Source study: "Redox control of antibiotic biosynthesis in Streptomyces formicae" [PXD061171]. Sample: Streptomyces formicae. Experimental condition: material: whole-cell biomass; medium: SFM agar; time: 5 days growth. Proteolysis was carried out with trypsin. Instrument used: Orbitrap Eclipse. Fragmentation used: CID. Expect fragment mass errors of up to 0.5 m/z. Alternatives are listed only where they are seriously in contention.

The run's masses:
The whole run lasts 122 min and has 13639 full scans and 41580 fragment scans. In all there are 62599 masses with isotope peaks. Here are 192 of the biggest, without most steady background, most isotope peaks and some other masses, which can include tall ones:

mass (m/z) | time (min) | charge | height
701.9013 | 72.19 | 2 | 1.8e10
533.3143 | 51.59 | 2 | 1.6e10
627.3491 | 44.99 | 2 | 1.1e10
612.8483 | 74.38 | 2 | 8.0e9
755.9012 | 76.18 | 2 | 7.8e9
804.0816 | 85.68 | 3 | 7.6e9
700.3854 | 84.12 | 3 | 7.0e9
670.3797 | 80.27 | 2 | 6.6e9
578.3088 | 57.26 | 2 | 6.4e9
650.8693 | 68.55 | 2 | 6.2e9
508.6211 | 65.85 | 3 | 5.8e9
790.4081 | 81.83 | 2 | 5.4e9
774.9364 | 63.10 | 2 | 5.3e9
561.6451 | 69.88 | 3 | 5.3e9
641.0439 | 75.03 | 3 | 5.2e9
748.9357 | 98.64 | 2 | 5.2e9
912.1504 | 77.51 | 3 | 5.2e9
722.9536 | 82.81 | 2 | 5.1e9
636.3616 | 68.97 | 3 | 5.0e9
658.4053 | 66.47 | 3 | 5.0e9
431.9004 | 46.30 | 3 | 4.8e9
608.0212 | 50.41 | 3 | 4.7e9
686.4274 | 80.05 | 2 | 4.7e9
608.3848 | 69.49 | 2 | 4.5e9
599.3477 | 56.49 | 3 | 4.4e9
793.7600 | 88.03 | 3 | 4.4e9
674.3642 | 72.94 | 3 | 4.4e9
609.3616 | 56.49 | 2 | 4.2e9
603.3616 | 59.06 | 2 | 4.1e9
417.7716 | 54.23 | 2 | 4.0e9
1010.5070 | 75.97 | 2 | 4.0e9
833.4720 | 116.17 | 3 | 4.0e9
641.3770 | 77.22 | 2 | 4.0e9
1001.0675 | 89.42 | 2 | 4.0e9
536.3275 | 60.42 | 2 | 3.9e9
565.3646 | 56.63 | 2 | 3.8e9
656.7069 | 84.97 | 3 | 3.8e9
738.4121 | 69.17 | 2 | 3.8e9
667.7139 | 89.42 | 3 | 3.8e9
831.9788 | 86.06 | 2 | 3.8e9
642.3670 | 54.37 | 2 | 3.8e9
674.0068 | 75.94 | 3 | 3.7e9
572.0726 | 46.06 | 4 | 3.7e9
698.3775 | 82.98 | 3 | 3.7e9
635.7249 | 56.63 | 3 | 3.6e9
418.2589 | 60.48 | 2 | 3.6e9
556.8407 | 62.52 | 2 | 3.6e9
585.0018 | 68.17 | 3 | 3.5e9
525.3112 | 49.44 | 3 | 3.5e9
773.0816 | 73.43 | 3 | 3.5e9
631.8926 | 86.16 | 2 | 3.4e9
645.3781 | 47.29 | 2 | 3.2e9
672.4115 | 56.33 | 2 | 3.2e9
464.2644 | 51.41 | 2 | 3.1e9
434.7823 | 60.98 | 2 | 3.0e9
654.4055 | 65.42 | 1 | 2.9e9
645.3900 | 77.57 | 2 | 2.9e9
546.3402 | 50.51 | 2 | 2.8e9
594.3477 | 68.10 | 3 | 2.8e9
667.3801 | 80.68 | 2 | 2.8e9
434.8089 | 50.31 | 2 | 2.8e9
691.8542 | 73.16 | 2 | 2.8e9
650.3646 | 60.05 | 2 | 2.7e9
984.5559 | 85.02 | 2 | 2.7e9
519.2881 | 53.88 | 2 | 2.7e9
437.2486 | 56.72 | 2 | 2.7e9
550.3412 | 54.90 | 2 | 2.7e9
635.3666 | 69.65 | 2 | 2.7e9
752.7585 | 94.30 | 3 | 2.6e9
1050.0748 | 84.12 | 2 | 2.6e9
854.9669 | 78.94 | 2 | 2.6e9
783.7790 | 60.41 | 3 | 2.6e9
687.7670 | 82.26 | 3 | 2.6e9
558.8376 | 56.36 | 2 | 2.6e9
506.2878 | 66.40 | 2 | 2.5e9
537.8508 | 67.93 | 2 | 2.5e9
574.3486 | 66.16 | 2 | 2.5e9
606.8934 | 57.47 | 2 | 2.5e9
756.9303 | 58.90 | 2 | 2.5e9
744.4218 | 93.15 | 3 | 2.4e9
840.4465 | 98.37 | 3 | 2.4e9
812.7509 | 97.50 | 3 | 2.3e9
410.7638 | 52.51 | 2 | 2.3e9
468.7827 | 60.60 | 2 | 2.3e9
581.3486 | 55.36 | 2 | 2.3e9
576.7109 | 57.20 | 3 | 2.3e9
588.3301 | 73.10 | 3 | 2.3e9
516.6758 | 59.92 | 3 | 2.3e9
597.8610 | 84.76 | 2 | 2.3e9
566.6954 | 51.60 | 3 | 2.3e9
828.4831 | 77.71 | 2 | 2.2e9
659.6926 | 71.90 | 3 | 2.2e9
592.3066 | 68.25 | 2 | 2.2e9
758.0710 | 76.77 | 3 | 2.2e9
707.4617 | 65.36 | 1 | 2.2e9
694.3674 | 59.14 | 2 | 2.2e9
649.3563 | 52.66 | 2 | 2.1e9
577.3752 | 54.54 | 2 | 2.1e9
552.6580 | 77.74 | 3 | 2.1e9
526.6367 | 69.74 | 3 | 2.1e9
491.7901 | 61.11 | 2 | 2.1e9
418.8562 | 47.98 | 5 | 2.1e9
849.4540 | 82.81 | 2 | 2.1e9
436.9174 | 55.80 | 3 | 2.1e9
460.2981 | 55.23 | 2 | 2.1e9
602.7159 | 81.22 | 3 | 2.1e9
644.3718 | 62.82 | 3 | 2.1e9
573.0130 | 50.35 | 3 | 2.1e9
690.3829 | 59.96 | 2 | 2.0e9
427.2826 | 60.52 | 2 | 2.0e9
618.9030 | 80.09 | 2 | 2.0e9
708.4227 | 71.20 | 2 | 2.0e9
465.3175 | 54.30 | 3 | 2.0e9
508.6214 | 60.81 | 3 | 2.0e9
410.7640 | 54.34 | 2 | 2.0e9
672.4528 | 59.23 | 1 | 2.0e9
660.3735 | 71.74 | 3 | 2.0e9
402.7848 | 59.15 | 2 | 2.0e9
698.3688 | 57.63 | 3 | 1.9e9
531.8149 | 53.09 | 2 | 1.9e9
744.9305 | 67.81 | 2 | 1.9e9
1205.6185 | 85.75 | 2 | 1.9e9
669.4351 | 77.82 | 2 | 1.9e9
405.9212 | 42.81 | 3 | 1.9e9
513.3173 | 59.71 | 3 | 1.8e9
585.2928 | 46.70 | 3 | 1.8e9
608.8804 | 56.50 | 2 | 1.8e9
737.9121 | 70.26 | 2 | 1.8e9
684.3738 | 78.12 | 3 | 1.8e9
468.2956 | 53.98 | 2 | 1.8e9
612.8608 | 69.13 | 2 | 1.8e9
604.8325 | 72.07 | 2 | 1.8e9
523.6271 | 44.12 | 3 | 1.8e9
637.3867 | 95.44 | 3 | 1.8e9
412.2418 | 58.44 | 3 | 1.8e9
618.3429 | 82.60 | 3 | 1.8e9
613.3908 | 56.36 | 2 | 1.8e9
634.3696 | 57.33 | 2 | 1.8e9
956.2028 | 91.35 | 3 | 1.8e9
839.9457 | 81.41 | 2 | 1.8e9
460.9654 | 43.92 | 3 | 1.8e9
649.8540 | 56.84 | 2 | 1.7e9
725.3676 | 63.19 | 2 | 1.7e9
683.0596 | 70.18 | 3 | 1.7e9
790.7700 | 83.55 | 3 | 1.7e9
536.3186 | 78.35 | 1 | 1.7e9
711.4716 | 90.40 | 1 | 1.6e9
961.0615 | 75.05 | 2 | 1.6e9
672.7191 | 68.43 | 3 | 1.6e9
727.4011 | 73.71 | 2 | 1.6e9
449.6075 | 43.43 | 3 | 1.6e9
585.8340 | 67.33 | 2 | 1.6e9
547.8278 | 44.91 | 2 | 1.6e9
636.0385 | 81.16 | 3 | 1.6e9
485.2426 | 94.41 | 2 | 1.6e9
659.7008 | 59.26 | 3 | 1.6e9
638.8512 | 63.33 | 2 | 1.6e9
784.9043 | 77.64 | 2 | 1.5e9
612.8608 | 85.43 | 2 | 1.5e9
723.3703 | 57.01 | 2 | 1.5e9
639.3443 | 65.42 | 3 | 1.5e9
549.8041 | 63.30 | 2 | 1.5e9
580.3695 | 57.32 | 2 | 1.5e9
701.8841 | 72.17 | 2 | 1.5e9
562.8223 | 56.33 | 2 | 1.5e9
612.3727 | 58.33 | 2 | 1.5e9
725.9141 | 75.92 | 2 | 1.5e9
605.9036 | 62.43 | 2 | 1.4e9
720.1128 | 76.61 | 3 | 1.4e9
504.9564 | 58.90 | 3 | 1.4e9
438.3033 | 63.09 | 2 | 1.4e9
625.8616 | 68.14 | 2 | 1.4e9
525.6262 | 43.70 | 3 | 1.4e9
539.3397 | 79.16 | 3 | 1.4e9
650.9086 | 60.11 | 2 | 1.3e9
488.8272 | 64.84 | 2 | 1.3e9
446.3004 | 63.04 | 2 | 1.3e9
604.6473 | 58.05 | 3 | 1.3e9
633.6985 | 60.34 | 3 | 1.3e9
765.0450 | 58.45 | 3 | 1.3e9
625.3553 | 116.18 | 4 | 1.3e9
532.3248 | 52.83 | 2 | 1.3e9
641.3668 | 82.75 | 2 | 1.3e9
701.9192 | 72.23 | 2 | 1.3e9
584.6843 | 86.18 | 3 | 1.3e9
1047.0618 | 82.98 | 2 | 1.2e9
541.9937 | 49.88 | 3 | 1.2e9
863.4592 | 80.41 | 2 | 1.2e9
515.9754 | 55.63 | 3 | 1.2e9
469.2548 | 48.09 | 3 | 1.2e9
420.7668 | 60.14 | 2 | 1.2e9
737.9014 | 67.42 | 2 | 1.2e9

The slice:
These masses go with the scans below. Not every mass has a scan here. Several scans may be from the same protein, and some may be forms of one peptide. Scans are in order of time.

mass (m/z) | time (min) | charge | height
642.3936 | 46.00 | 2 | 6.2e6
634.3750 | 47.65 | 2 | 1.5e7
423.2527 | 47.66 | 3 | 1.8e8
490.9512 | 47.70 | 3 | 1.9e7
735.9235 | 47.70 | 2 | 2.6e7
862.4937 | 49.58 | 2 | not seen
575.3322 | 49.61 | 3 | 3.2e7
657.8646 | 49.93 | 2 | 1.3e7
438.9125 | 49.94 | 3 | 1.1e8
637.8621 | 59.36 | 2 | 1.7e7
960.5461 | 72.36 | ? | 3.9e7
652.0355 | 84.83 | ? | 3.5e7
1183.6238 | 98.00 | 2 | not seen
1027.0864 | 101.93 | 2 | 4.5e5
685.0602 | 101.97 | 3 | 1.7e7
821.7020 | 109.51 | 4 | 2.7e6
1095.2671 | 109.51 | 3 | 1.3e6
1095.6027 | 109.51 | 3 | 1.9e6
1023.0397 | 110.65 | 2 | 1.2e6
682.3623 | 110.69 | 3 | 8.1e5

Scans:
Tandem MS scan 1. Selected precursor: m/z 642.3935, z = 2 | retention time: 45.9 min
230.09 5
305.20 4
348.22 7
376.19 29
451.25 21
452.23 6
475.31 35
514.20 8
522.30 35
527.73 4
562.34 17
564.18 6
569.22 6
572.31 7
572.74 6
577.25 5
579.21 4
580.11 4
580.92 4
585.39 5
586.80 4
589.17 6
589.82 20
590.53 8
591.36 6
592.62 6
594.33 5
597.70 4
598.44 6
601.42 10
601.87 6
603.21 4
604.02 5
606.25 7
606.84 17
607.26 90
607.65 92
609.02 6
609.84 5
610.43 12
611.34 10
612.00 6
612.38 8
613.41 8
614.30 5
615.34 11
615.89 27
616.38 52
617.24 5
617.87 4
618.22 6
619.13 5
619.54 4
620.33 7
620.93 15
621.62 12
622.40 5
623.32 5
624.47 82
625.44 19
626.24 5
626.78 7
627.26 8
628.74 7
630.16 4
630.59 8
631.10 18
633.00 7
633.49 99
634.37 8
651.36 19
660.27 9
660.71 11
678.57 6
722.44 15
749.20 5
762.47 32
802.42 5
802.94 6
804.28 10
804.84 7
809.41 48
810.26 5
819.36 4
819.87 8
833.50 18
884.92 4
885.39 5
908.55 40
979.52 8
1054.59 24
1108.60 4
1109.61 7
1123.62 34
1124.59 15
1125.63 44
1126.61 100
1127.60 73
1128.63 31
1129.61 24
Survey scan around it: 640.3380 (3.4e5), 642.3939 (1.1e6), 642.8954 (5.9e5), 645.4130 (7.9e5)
Call: [+304.2071]-AVSAEAK[+304.2071] [99%]
What each peak is:
633.49,precursor-H2O++
809.41,y5+
908.55,y6+
522.30,y2+
475.31,b2+
762.47,b5+
376.19,b1+
451.25,y1+
651.36,y3+
833.50,b6+
562.34,b3+
722.44,y4+
615.34,b4-H2O+
348.22,a1+
452.23,y1+ iso1
810.26,y5+ iso1

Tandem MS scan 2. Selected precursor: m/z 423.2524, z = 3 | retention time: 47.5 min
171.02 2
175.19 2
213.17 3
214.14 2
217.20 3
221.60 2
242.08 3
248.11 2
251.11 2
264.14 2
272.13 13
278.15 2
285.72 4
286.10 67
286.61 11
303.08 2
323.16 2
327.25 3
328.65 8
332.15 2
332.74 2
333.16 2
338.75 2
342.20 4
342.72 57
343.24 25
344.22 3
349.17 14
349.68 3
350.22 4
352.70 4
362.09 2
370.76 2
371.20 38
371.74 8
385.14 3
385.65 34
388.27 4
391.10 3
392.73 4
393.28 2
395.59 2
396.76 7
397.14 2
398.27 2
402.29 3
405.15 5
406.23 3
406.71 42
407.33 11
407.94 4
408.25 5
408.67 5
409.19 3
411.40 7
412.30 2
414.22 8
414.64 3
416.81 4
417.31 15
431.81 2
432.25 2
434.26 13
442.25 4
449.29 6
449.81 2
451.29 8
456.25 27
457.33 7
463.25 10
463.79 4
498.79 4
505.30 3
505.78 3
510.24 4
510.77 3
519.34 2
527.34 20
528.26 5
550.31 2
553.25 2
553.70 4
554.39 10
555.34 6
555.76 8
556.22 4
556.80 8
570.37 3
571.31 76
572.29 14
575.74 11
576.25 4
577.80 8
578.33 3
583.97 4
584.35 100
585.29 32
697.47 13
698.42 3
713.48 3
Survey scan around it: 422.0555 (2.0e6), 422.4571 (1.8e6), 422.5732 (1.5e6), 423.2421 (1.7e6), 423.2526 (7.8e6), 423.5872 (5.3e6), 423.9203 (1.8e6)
Call: [+304.2071]-EHLGAIAPR [99%]
What each peak is:
584.35,y6+
571.31,b2+
286.10,b2++
342.72,b3++
406.71,b5++
371.20,b4++
585.29,y6+ iso1
456.25,y4+
343.24,y3+
527.34,y5+
417.31,precursor-H2O+++
349.17,y7++
572.29,b2+ iso1
272.13,y2+
434.26,b1+
697.47,y7+
463.25,b6++
457.33,y4+ iso1
528.26,y5+ iso1
698.42,y7+ iso1

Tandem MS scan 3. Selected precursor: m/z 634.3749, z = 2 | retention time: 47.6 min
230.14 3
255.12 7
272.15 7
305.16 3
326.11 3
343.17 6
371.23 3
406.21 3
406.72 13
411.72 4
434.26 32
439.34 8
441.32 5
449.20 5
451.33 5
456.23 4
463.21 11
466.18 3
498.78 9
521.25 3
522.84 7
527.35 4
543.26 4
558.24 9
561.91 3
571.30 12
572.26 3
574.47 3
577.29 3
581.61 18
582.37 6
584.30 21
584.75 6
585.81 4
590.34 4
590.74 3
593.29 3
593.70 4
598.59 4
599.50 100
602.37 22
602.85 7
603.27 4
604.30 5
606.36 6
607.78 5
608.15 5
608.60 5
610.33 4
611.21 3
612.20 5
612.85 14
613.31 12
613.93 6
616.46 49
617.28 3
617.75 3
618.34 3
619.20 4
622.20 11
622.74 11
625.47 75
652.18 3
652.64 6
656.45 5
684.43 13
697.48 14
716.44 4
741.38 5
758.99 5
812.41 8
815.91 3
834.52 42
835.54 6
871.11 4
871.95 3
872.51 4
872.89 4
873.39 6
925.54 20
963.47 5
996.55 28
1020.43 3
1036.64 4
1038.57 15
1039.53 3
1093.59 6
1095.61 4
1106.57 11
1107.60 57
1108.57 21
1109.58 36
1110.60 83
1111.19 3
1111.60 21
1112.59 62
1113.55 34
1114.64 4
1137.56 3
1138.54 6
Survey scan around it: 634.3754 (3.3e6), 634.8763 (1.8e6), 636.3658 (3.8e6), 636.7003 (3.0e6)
Same neutral mass as scan 2, in a different charge state and at about the same time. Recurring here: that scan's b2+, b5++, y2+, y3+, y4+, y5+, y6+ and y7+.
Call: [+304.2071]-EHLGAIAPR [99%]
What each peak is:
625.47,precursor-H2O++
834.52,y8+
434.26,b1+
996.55,b7+
584.30,y6+
925.54,b6+
697.48,y7+
684.43,b3+
406.72,b5++
571.30,b2+
498.78,b7++
812.41,b5+
439.34,y4-NH3+
255.12,y2-NH3+
272.15,y2+
835.54,y8+ iso1
1093.59,b8+
343.17,y3+
656.45,a3+
741.38,b4+
543.26,a2+
456.23,y4+
527.35,y5+
406.21,a1+
572.26,b2+ iso1

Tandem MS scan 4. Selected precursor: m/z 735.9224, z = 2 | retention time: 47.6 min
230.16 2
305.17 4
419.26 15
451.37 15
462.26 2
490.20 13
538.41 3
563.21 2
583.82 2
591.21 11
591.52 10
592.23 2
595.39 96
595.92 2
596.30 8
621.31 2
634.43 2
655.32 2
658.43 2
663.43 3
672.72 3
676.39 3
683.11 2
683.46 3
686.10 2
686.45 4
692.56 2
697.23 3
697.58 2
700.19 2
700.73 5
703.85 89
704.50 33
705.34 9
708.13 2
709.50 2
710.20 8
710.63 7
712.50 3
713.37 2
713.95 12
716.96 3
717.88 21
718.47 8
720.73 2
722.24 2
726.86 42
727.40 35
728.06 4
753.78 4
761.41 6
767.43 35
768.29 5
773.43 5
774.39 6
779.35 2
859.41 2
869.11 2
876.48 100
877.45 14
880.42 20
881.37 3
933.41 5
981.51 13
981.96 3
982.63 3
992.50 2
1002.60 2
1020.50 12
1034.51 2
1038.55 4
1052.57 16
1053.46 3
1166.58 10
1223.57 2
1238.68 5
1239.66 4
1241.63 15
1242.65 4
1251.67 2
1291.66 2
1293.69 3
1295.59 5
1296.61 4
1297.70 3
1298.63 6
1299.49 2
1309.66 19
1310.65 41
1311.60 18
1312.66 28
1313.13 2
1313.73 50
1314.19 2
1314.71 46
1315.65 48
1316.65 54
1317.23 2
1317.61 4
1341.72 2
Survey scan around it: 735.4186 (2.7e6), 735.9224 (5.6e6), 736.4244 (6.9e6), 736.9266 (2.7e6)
Call: [+304.2071]-NATLGDGSK[+304.2071] [99%]
What each peak is:
876.48,b6+
595.39,y3+
726.86,precursor-H2O++
767.43,y5+
704.50,b4+
880.42,y6+
1052.57,y8+
419.26,b1+
451.37,y1+
877.45,b6+ iso1
981.51,y7+
490.20,b2+
1020.50,b8+
591.21,b3+
705.34,b4+ iso1
761.41,b5+
768.29,y5+ iso1
933.41,b7+
686.45,b4-H2O+
538.41,y2+
676.39,a4+
1053.46,y8+ iso1
881.37,y6+ iso1
859.41,b6-NH3+
1002.60,b8-H2O+
992.50,a8+
462.26,a2+

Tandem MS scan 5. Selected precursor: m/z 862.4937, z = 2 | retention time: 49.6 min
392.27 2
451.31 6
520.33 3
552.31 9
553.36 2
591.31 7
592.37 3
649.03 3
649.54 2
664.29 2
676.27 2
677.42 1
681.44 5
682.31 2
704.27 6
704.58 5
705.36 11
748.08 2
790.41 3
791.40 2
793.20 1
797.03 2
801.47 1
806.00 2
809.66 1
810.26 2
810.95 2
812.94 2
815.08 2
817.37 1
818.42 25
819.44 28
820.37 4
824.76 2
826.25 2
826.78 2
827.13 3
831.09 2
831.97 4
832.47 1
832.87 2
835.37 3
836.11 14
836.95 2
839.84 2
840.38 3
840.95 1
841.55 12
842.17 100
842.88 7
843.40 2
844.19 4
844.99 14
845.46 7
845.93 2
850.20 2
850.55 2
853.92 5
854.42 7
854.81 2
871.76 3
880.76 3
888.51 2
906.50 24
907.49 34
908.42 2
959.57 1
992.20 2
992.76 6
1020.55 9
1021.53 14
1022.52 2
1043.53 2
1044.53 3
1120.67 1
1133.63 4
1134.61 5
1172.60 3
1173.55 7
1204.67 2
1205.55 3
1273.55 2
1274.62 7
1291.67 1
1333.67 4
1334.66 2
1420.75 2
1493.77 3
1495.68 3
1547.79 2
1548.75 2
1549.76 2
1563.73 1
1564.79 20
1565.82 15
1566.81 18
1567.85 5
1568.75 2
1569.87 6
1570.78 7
Call: [+304.2071]-SQALNPQETK[+304.2071] [99%]
What each peak is:
818.42,b5+
906.50,y5+
1020.55,y6+
552.31,y2+
591.31,b3+
451.31,y1+
704.27,b4+
681.44,y3+
1133.63,y7+
790.41,a5+
1172.60,b8+
592.37,b3+ iso1
520.33,b2+
1043.53,b7+
888.51,y5-H2O+
682.31,y3+ iso1
553.36,y2+ iso1

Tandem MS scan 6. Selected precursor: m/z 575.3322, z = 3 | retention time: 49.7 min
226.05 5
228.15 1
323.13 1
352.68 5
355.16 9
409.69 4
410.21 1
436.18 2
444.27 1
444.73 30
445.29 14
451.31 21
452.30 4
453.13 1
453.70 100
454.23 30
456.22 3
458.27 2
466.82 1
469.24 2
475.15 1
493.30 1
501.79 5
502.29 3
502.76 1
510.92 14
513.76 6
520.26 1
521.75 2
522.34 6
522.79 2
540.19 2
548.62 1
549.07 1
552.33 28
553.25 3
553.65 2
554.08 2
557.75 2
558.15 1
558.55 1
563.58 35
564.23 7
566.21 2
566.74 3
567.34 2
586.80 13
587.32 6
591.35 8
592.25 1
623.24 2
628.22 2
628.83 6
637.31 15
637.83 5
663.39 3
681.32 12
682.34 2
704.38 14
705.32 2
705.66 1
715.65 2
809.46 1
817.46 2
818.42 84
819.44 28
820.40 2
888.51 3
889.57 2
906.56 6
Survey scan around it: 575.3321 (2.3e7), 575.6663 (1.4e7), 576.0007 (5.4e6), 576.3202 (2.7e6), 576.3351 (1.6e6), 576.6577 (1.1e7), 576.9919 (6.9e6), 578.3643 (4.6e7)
Same neutral mass as scan 5, at another charge and at about the same time. Recurring here: scan 5's b3+, b4+, b5+, y1+, y2+, y3+ and y5+.
Call: [+304.2071]-SQALNPQETK[+304.2071] [99%]
What each peak is:
453.70,y5++
818.42,b5+
444.73,y5-H2O++
819.44,b5+ iso1
552.33,y2+
451.31,y1+
637.31,b9++
704.38,b4+
510.92,y6++
586.80,b8++
681.32,y3+
591.35,b3+
522.34,b7++
906.56,y5+
501.79,y6-H2O++
409.69,b5++
452.30,y1+ iso1
553.25,y2+ iso1
663.39,y3-H2O+
888.51,y5-H2O+
705.32,b4+ iso1
682.34,y3+ iso1
592.25,b3+ iso1

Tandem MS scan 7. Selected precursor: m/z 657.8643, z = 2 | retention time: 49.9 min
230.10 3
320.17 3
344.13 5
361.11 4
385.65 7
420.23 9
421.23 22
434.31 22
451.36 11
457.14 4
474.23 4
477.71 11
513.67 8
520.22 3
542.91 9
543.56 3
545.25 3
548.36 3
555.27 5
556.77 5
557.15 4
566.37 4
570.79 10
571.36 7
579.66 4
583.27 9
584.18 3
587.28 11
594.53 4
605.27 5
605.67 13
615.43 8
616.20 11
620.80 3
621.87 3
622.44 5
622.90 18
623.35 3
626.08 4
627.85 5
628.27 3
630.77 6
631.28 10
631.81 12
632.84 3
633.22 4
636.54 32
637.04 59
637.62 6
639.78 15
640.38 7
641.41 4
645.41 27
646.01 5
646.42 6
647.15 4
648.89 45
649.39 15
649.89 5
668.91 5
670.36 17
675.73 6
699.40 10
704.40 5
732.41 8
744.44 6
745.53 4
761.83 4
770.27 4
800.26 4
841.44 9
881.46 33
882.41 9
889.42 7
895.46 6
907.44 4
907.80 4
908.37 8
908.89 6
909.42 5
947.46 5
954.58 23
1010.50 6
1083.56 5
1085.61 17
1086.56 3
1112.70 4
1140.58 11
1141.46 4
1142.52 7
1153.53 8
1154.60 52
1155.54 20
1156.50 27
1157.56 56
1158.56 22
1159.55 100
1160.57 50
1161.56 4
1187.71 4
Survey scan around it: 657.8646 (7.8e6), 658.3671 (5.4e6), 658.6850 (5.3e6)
Call: [+304.2071]-EHQAALWR [98%]
What each peak is:
648.89,precursor-H2O++
881.46,y7+
954.58,b6+
434.31,b1+
421.23,b5++
616.20,y5+
1140.58,b7+
477.71,b6++
570.79,b7++
699.40,b3+
882.41,y7+ iso1
841.44,b5+
571.36,b2+
744.44,y6+
344.13,y2-NH3+
1141.46,b7+ iso1
770.27,b4+
474.23,y3+
361.11,y2+
545.25,y4+

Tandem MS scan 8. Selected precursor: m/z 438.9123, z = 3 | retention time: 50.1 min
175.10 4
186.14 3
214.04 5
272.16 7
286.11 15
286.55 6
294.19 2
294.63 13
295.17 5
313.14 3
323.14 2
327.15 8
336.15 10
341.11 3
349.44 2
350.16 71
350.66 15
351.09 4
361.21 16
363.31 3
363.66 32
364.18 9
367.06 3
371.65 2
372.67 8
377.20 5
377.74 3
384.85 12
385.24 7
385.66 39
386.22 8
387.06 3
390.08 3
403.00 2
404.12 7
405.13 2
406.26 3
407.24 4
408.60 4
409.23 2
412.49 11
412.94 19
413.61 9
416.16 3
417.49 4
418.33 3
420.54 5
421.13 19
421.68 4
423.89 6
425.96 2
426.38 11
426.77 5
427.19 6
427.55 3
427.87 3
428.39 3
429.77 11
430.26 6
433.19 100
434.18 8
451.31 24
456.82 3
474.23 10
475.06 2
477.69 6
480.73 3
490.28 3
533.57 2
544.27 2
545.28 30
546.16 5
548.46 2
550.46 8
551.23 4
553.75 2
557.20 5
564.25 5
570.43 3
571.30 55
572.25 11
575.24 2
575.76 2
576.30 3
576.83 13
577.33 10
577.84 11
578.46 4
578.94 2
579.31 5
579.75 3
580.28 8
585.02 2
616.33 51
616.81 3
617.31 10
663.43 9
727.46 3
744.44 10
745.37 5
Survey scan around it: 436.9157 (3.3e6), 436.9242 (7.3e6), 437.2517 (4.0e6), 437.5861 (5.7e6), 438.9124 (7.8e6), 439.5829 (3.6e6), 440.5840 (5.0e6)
Same neutral mass as scan 7, in a different charge state and at about the same time. The peaks in common include scan 7's b2+, b5++, y2+, y3+, y4+, y5+ and y6+.
Call: [+304.2071]-EHQAALWR [99%]
What each peak is:
433.19,precursor-H2O+++
350.16,b3++
571.30,b2+
616.33,y5+
385.66,b4++
545.28,y4+
421.13,b5++
361.21,y2+
286.11,b2++
294.63,y7+++
572.25,b2+ iso1
474.23,y3+
744.44,y6+
372.67,y6++
546.16,y4+ iso1
745.37,y6+ iso1
175.10,y1+
406.26,a1+
475.06,y3+ iso1

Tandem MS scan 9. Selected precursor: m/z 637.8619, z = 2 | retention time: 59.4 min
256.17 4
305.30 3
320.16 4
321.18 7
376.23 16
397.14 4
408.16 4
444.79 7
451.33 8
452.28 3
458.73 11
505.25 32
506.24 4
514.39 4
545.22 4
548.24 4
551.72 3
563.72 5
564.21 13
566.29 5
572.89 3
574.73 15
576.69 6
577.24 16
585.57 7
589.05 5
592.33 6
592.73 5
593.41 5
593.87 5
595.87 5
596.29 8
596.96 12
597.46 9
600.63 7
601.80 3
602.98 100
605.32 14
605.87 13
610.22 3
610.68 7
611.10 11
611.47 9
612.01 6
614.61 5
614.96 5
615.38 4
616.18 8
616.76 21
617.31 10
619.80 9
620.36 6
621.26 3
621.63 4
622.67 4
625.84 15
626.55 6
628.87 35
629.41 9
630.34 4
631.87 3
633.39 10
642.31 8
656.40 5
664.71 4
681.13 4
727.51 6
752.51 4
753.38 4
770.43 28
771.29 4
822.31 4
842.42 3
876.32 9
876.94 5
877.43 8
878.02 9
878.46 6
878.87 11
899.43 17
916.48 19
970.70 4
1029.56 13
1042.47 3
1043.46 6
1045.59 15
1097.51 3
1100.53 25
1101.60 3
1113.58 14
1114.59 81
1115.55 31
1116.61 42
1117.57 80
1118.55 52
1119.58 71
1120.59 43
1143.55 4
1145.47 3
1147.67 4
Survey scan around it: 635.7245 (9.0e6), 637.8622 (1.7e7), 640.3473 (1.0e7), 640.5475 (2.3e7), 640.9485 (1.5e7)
Call: [+304.2071]-AEQPWIAR [99%]
What each peak is:
628.87,precursor-H2O++
505.25,b2+
770.43,y6+
1100.53,b7+
916.48,b5+
899.43,y7+
376.23,b1+
605.32,a3+
1029.56,b6+
633.39,b3+
642.31,y5+
771.29,y6+ iso1
753.38,y6-NH3+
506.24,b2+ iso1
545.22,y4+
1101.60,b7+ iso1

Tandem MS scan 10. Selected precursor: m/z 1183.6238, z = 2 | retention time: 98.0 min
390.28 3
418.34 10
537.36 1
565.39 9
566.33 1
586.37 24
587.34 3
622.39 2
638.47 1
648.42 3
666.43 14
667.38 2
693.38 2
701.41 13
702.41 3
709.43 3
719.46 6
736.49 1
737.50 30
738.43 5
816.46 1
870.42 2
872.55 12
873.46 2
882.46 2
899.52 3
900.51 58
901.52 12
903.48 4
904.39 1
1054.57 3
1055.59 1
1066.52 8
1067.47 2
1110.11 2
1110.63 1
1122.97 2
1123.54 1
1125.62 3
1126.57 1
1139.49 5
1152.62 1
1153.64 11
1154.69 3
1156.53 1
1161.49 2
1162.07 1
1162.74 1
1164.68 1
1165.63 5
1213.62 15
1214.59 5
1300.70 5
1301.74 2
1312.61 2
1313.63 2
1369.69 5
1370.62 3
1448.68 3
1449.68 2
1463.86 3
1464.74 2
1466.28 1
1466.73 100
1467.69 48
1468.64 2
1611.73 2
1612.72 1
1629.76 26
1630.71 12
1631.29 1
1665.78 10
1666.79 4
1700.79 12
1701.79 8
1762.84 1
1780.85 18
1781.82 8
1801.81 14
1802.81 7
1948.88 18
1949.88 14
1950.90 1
Call: [+304.2071]-LFTAYPGVFYSDDGQILR [99%]
What each peak is:
1466.73,y13+
900.51,b5+
1467.69,y13+ iso1
737.50,b4+
1629.76,y14+
586.37,y5+
1948.88,y17+ or b15-NH3+
1780.85,b13+
1213.62,y10+
1801.81,y16+
666.43,b3+
701.41,y6+
1700.79,y15+
1630.71,y14+ iso1
901.52,b5+ iso1
872.55,a5+
1153.64,b8+
418.34,b1+
1665.78,b12+
565.39,b2+
1781.82,b13+ iso1
1701.79,y15+ iso1
1066.52,y9+
1802.81,y16+ iso1
719.46,b4-H2O+
1369.69,y12+
1214.59,y10+ iso1
1300.70,b9+
738.43,b4+ iso1
903.48,y8+
1666.79,b12+ iso1
390.28,a1+
587.34,y5+ iso1
1463.86,b10+
1154.69,b8+ iso1
709.43,a4+
648.42,b3-H2O+
1448.68,y13-H2O+
1125.62,a8+
1054.57,b7+
1370.62,y12+ iso1
702.41,y6+ iso1
1067.47,y9+ iso1
1312.61,y11+
667.38,b3+ iso1
882.46,b5-H2O+
1301.74,b9+ iso1
1464.74,b10+ iso1
1313.63,y11+ iso1
816.46,y7+
537.36,a2+
1055.59,b7+ iso1
1762.84,b13-H2O+
566.33,b2+ iso1
904.39,y8+ iso1

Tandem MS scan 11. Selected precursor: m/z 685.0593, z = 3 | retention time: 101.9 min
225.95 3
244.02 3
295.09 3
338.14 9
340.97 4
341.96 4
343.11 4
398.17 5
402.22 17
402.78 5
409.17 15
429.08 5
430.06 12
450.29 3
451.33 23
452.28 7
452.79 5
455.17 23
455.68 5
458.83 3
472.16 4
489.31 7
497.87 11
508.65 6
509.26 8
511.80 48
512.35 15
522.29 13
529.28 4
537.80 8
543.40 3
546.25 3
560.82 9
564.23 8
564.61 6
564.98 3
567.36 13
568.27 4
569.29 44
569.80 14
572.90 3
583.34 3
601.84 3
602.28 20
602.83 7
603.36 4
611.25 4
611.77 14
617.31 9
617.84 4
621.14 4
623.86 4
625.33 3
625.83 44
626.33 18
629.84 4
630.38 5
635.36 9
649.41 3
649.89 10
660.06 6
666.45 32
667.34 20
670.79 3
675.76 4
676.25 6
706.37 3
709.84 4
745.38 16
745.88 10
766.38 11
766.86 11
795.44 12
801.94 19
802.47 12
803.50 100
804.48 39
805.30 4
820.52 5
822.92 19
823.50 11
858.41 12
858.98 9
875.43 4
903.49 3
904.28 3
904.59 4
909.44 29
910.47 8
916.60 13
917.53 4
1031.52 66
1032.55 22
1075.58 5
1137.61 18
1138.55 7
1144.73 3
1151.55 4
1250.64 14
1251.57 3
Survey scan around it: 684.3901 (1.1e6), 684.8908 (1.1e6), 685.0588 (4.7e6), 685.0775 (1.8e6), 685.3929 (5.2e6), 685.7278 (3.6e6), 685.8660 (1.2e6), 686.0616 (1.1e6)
Call: [+304.2071]-YVVENIDLPALLAYR [99%]
What each peak is:
803.50,y7+
1031.52,y9+
511.80,b6++
569.29,b7++
625.83,b8++
804.48,y7+ iso1
666.45,b3+
909.44,b5+
1032.55,y9+ iso1
822.92,b12++
1137.61,b7+
402.22,y7++
409.17,y3+
1250.64,b8+
567.36,b2+
522.29,y4+
916.60,y8+
858.41,b13++
795.44,b4+
766.38,b11++
338.14,y2+
635.36,y5+
910.47,b5+ iso1
1138.55,b7+ iso1
917.53,y8+ iso1
629.84,y11++
568.27,b2+ iso1
709.84,b10++
1251.57,b8+ iso1
1144.73,y10+
706.37,y6+
572.90,y10++
458.83,y8++

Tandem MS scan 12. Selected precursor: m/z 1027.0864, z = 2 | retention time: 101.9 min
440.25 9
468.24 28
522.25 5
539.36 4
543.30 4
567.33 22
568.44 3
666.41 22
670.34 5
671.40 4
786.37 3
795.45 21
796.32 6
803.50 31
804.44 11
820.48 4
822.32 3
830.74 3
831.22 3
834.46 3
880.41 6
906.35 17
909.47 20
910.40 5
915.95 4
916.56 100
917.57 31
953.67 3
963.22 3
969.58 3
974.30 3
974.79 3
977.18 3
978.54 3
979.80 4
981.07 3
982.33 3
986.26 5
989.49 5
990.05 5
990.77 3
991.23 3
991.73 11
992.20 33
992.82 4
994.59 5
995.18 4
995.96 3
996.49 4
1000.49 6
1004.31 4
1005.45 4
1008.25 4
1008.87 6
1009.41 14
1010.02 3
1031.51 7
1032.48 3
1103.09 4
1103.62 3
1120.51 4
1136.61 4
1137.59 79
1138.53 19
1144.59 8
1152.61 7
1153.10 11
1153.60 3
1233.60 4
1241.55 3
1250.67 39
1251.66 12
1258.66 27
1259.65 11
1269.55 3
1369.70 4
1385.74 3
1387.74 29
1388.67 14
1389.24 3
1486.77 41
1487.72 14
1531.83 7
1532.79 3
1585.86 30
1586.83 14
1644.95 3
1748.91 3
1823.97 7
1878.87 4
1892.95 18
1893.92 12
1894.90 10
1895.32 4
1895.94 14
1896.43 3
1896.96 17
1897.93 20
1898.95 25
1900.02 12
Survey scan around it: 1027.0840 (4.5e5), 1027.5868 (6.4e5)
The same neutral mass as scan 11, in a different charge state and at about the same time. The peaks in common include scan 11's b5+, b7+, b8+, y4+, y7+, y8+, y9+ and y10+.
Call: [+304.2071]-YVVENIDLPALLAYR [99%]
What each peak is:
916.56,y8+
1137.59,b7+
1486.77,y13+
1250.67,b8+
803.50,y7+
917.57,y8+ iso1
1585.86,y14+
1387.74,y12+
468.24,b1+
1258.66,y11+
666.41,b3+
567.33,b2+
795.45,b4+
909.47,b5+
1138.53,b7+ iso1
1388.67,y12+ iso1
1586.83,y14+ iso1
1487.72,y13+ iso1
1251.66,b8+ iso1
804.44,y7+ iso1
1259.65,y11+ iso1
440.25,a1+
1144.59,y10+
1531.83,b11+
1031.51,y9+
796.32,b4+ iso1
910.40,b5+ iso1
994.59,a6+
522.25,y4+
539.36,a2+
1120.51,b7-NH3+
1233.60,b8-NH3+
1369.70,y12-H2O+
1644.95,b12+
568.44,b2+ iso1
786.37,y7-NH3+
1032.48,y9+ iso1
1532.79,b11+ iso1

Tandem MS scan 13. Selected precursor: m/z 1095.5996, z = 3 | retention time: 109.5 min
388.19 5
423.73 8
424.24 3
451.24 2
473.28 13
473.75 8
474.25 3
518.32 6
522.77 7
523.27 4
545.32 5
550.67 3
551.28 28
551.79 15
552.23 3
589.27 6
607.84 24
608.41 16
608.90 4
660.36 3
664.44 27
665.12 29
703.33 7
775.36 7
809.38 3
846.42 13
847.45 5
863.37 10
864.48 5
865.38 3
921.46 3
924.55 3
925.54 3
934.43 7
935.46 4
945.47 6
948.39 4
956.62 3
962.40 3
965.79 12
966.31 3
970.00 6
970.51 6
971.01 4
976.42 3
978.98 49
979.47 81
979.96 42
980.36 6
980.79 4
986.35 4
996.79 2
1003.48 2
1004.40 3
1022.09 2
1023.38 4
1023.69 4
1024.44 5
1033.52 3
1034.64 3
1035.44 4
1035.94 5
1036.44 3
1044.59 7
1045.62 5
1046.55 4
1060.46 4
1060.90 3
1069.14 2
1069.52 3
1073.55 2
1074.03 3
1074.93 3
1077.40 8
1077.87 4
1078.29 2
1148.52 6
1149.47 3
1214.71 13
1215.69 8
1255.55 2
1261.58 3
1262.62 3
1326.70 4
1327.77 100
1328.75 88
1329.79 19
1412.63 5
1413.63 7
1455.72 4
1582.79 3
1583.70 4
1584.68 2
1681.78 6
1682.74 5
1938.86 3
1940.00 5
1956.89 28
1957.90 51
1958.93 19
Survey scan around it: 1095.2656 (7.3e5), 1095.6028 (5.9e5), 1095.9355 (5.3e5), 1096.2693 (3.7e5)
Call: [+304.2071]-AAAAADAVVGLLPPDTATLLDVAC[+57.0215]GTGLVTR at M+1 [99%]
What each peak is:
1327.77,b12+
1328.75,b12+ iso1
979.47,y19++
1956.89,y19+
551.28,b10++
664.44,b12++
607.84,b11++
473.28,b8++
1214.71,b11+
846.42,b7+
863.37,y8+
423.73,b7++
1215.69,b11+ iso1
1044.59,b9+
703.33,y7+
934.43,y9+
775.36,b6+
1148.52,y11+
589.27,b4+
518.32,b3+
945.47,b8+
545.32,y5+
847.45,b7+ iso1
864.48,y8+ iso1
1045.62,b9+ iso1
1035.44,y20++
935.46,y9+ iso1
1149.47,y11+ iso1
1033.52,y10+
1261.58,y12+
660.36,b5+
1073.55,a10+

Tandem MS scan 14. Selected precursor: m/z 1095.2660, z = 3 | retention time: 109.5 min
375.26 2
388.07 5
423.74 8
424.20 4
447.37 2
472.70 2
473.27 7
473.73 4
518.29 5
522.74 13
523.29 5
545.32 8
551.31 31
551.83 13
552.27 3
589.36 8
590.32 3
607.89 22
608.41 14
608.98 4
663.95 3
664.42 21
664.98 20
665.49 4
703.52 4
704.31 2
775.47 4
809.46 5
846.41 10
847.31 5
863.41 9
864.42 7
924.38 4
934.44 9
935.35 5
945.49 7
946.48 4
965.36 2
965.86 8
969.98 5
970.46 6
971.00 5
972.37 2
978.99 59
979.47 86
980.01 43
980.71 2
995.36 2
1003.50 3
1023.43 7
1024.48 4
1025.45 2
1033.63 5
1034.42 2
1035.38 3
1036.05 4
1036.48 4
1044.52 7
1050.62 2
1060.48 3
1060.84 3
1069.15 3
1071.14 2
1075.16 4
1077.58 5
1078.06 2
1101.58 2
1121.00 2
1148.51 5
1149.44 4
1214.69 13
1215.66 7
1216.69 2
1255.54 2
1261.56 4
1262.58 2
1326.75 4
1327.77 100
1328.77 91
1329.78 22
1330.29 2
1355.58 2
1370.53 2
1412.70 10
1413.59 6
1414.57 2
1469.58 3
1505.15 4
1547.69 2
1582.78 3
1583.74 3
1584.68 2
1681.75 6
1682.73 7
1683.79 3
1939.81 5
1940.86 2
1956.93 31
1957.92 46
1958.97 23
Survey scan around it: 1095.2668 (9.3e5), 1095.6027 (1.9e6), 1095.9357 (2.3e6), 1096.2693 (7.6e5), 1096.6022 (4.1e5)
Call: [+304.2071]-AAAAADAVVGLLPPDTATLLDVAC[+57.0215]GTGLVTR [99%]
What each peak is:
1327.77,b12+
1328.77,b12+ iso1
979.47,y19++
1957.92,y19+ iso1
551.31,b10++
1956.93,y19+
607.89,b11++
664.42,b12++
1214.69,b11+
522.74,b9++
846.41,b7+
863.41,y8+
934.44,y9+
545.32,y5+
589.36,b4+
1215.66,b11+ iso1
945.49,b8+
1044.52,b9+
847.31,b7+ iso1
518.29,b3+
935.35,y9+ iso1
1033.63,y10+
1148.51,y11+
775.47,b6+
703.52,y7+
1149.44,y11+ iso1
1261.56,y12+
590.32,b4+ iso1
375.26,y3+
1101.58,b10+
1262.58,y12+ iso1
447.37,b2+

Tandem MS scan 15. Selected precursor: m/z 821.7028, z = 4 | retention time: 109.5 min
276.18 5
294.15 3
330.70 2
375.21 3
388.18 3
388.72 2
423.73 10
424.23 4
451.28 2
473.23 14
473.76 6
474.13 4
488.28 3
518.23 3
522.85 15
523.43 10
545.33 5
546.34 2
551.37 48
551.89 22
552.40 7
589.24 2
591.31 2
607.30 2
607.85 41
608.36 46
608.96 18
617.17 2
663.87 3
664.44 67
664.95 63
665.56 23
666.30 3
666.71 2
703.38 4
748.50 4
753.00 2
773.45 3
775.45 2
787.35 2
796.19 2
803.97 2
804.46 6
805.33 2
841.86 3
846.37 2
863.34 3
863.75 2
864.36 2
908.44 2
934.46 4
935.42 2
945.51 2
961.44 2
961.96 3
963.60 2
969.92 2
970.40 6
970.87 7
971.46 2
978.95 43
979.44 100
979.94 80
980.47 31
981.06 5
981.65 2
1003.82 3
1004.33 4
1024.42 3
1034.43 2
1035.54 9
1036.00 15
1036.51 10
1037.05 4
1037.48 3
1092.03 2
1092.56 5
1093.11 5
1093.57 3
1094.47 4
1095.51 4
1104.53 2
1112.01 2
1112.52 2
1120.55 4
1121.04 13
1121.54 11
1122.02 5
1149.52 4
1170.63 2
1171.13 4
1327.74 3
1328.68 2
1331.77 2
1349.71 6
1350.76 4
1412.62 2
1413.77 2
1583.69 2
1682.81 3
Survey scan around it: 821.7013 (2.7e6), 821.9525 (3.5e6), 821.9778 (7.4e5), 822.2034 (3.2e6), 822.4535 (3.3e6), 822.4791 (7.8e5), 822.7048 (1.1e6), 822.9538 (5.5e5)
Same neutral mass as scan 14, at another charge and at about the same time. The peaks in common include scan 14's b12+, b12++, y3+, y5+, y7+, y8+, y9+ and y19++.
Call: [+304.2071]-AAAAADAVVGLLPPDTATLLDVAC[+57.0215]GTGLVTR [90%]
What each peak is:
979.44,y19++
664.44,b12++
551.37,b10++
607.85,b11++
1036.00,y20++
522.85,b9++
473.23,b8++
1121.04,y22++
423.73,b7++
545.33,y5+
276.18,y2+
934.46,y9+
703.38,y7+
863.34,y8+
1327.74,b12+
375.21,y3+
518.23,b3+
488.28,y4+
546.34,y5+ iso1
1092.03,y21++
775.45,b6+
945.51,b8+
935.42,y9+ iso1
1328.68,b12+ iso1

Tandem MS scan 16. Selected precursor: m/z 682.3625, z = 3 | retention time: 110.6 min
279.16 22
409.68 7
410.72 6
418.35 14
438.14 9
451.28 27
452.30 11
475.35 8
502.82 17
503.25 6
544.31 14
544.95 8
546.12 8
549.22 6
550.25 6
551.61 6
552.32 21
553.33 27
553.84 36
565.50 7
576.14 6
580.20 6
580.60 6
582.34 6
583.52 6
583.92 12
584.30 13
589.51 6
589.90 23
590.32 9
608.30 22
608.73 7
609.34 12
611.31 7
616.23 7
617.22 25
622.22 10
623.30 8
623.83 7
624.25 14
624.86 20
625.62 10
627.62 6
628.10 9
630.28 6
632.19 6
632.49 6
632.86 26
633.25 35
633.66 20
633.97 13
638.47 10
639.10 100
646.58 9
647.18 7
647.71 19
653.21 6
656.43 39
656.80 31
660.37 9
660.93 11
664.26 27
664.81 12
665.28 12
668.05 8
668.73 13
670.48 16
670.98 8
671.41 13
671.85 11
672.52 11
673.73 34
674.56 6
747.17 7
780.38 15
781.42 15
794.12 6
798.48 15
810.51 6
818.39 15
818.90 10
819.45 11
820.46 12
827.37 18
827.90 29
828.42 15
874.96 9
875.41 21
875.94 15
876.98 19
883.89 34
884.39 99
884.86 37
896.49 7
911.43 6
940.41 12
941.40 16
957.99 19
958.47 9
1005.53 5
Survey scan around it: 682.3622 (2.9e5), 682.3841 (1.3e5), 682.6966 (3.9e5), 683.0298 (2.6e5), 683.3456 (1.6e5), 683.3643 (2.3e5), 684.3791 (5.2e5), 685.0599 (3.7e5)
Call: [+304.2071]-GLPVFGETC[+57.0215]PQYLFL [90%]
What each peak is:
884.39,b13++
633.25,b9++
553.33,b8++
279.16,y2+
827.37,b12++
502.82,b7++
780.38,y6+
818.39,b5+ or b12-H2O++
544.31,a3+ or b8-H2O++
940.41,y7+
475.35,b2+

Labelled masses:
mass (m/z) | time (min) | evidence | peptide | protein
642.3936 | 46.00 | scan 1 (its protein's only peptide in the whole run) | [+304.2071]-AVSAEAK[+304.2071] | Uncharacterized protein (A0A291QMT0) (rests on one peptide)
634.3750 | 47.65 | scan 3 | [+304.2071]-EHLGAIAPR | glmU
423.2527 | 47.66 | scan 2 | [+304.2071]-EHLGAIAPR | glmU
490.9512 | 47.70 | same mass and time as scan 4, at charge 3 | [+304.2071]-NATLGDGSK[+304.2071] | glmU
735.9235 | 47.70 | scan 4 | [+304.2071]-NATLGDGSK[+304.2071] | glmU
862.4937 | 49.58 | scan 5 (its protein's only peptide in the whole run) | [+304.2071]-SQALNPQETK[+304.2071] | HigA protein (Antitoxin to HigB) (A0A291QDH5) (rests on one peptide)
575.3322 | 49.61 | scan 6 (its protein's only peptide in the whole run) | [+304.2071]-SQALNPQETK[+304.2071] | HigA protein (Antitoxin to HigB) (A0A291QDH5) (rests on one peptide)
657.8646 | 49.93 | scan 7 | [+304.2071]-EHQAALWR | D-hydantoinase (A0A291QJ36)
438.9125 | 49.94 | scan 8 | [+304.2071]-EHQAALWR | D-hydantoinase (A0A291QJ36)
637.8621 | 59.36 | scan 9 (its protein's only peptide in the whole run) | [+304.2071]-AEQPWIAR | Uncharacterized protein (A0A291QIJ6) (rests on one peptide)
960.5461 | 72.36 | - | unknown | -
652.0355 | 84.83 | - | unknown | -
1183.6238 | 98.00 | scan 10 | [+304.2071]-LFTAYPGVFYSDDGQILR | D-hydantoinase (A0A291QJ36)
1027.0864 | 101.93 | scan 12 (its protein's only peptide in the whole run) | [+304.2071]-YVVENIDLPALLAYR | ATP-grasp domain-containing protein (A0A291QDG3) (rests on one peptide)
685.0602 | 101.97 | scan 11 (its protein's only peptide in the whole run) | [+304.2071]-YVVENIDLPALLAYR | ATP-grasp domain-containing protein (A0A291QDG3) (rests on one peptide)
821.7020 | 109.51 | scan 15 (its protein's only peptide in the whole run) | [+304.2071]-AAAAADAVVGLLPPDTATLLDVAC[+57.0215]GTGLVTR | Methyltransferase type 11 (A0A291QK01) (rests on one peptide)
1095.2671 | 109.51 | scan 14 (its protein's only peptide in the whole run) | [+304.2071]-AAAAADAVVGLLPPDTATLLDVAC[+57.0215]GTGLVTR | Methyltransferase type 11 (A0A291QK01) (rests on one peptide)
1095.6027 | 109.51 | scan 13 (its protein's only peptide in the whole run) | [+304.2071]-AAAAADAVVGLLPPDTATLLDVAC[+57.0215]GTGLVTR at M+1 | Methyltransferase type 11 (A0A291QK01) (rests on one peptide)
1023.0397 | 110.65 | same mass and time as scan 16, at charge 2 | [+304.2071]-GLPVFGETC[+57.0215]PQYLFL | D-hydantoinase (A0A291QJ36)
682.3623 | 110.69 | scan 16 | [+304.2071]-GLPVFGETC[+57.0215]PQYLFL | D-hydantoinase (A0A291QJ36)

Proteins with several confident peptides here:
- Scans 2, 3 and 4: 2 peptides of Bifunctional protein GlmU (glmU, A0A291Q9N7). These scans cover residues 46-54 and 341-349 of its 463 residues.
- Scans 7, 8, 10 and 16: 3 peptides of D-hydantoinase (KY5_6703, A0A291QJ36). These scans cover residues 154-171, 259-273 and 298-305 of its 464 residues.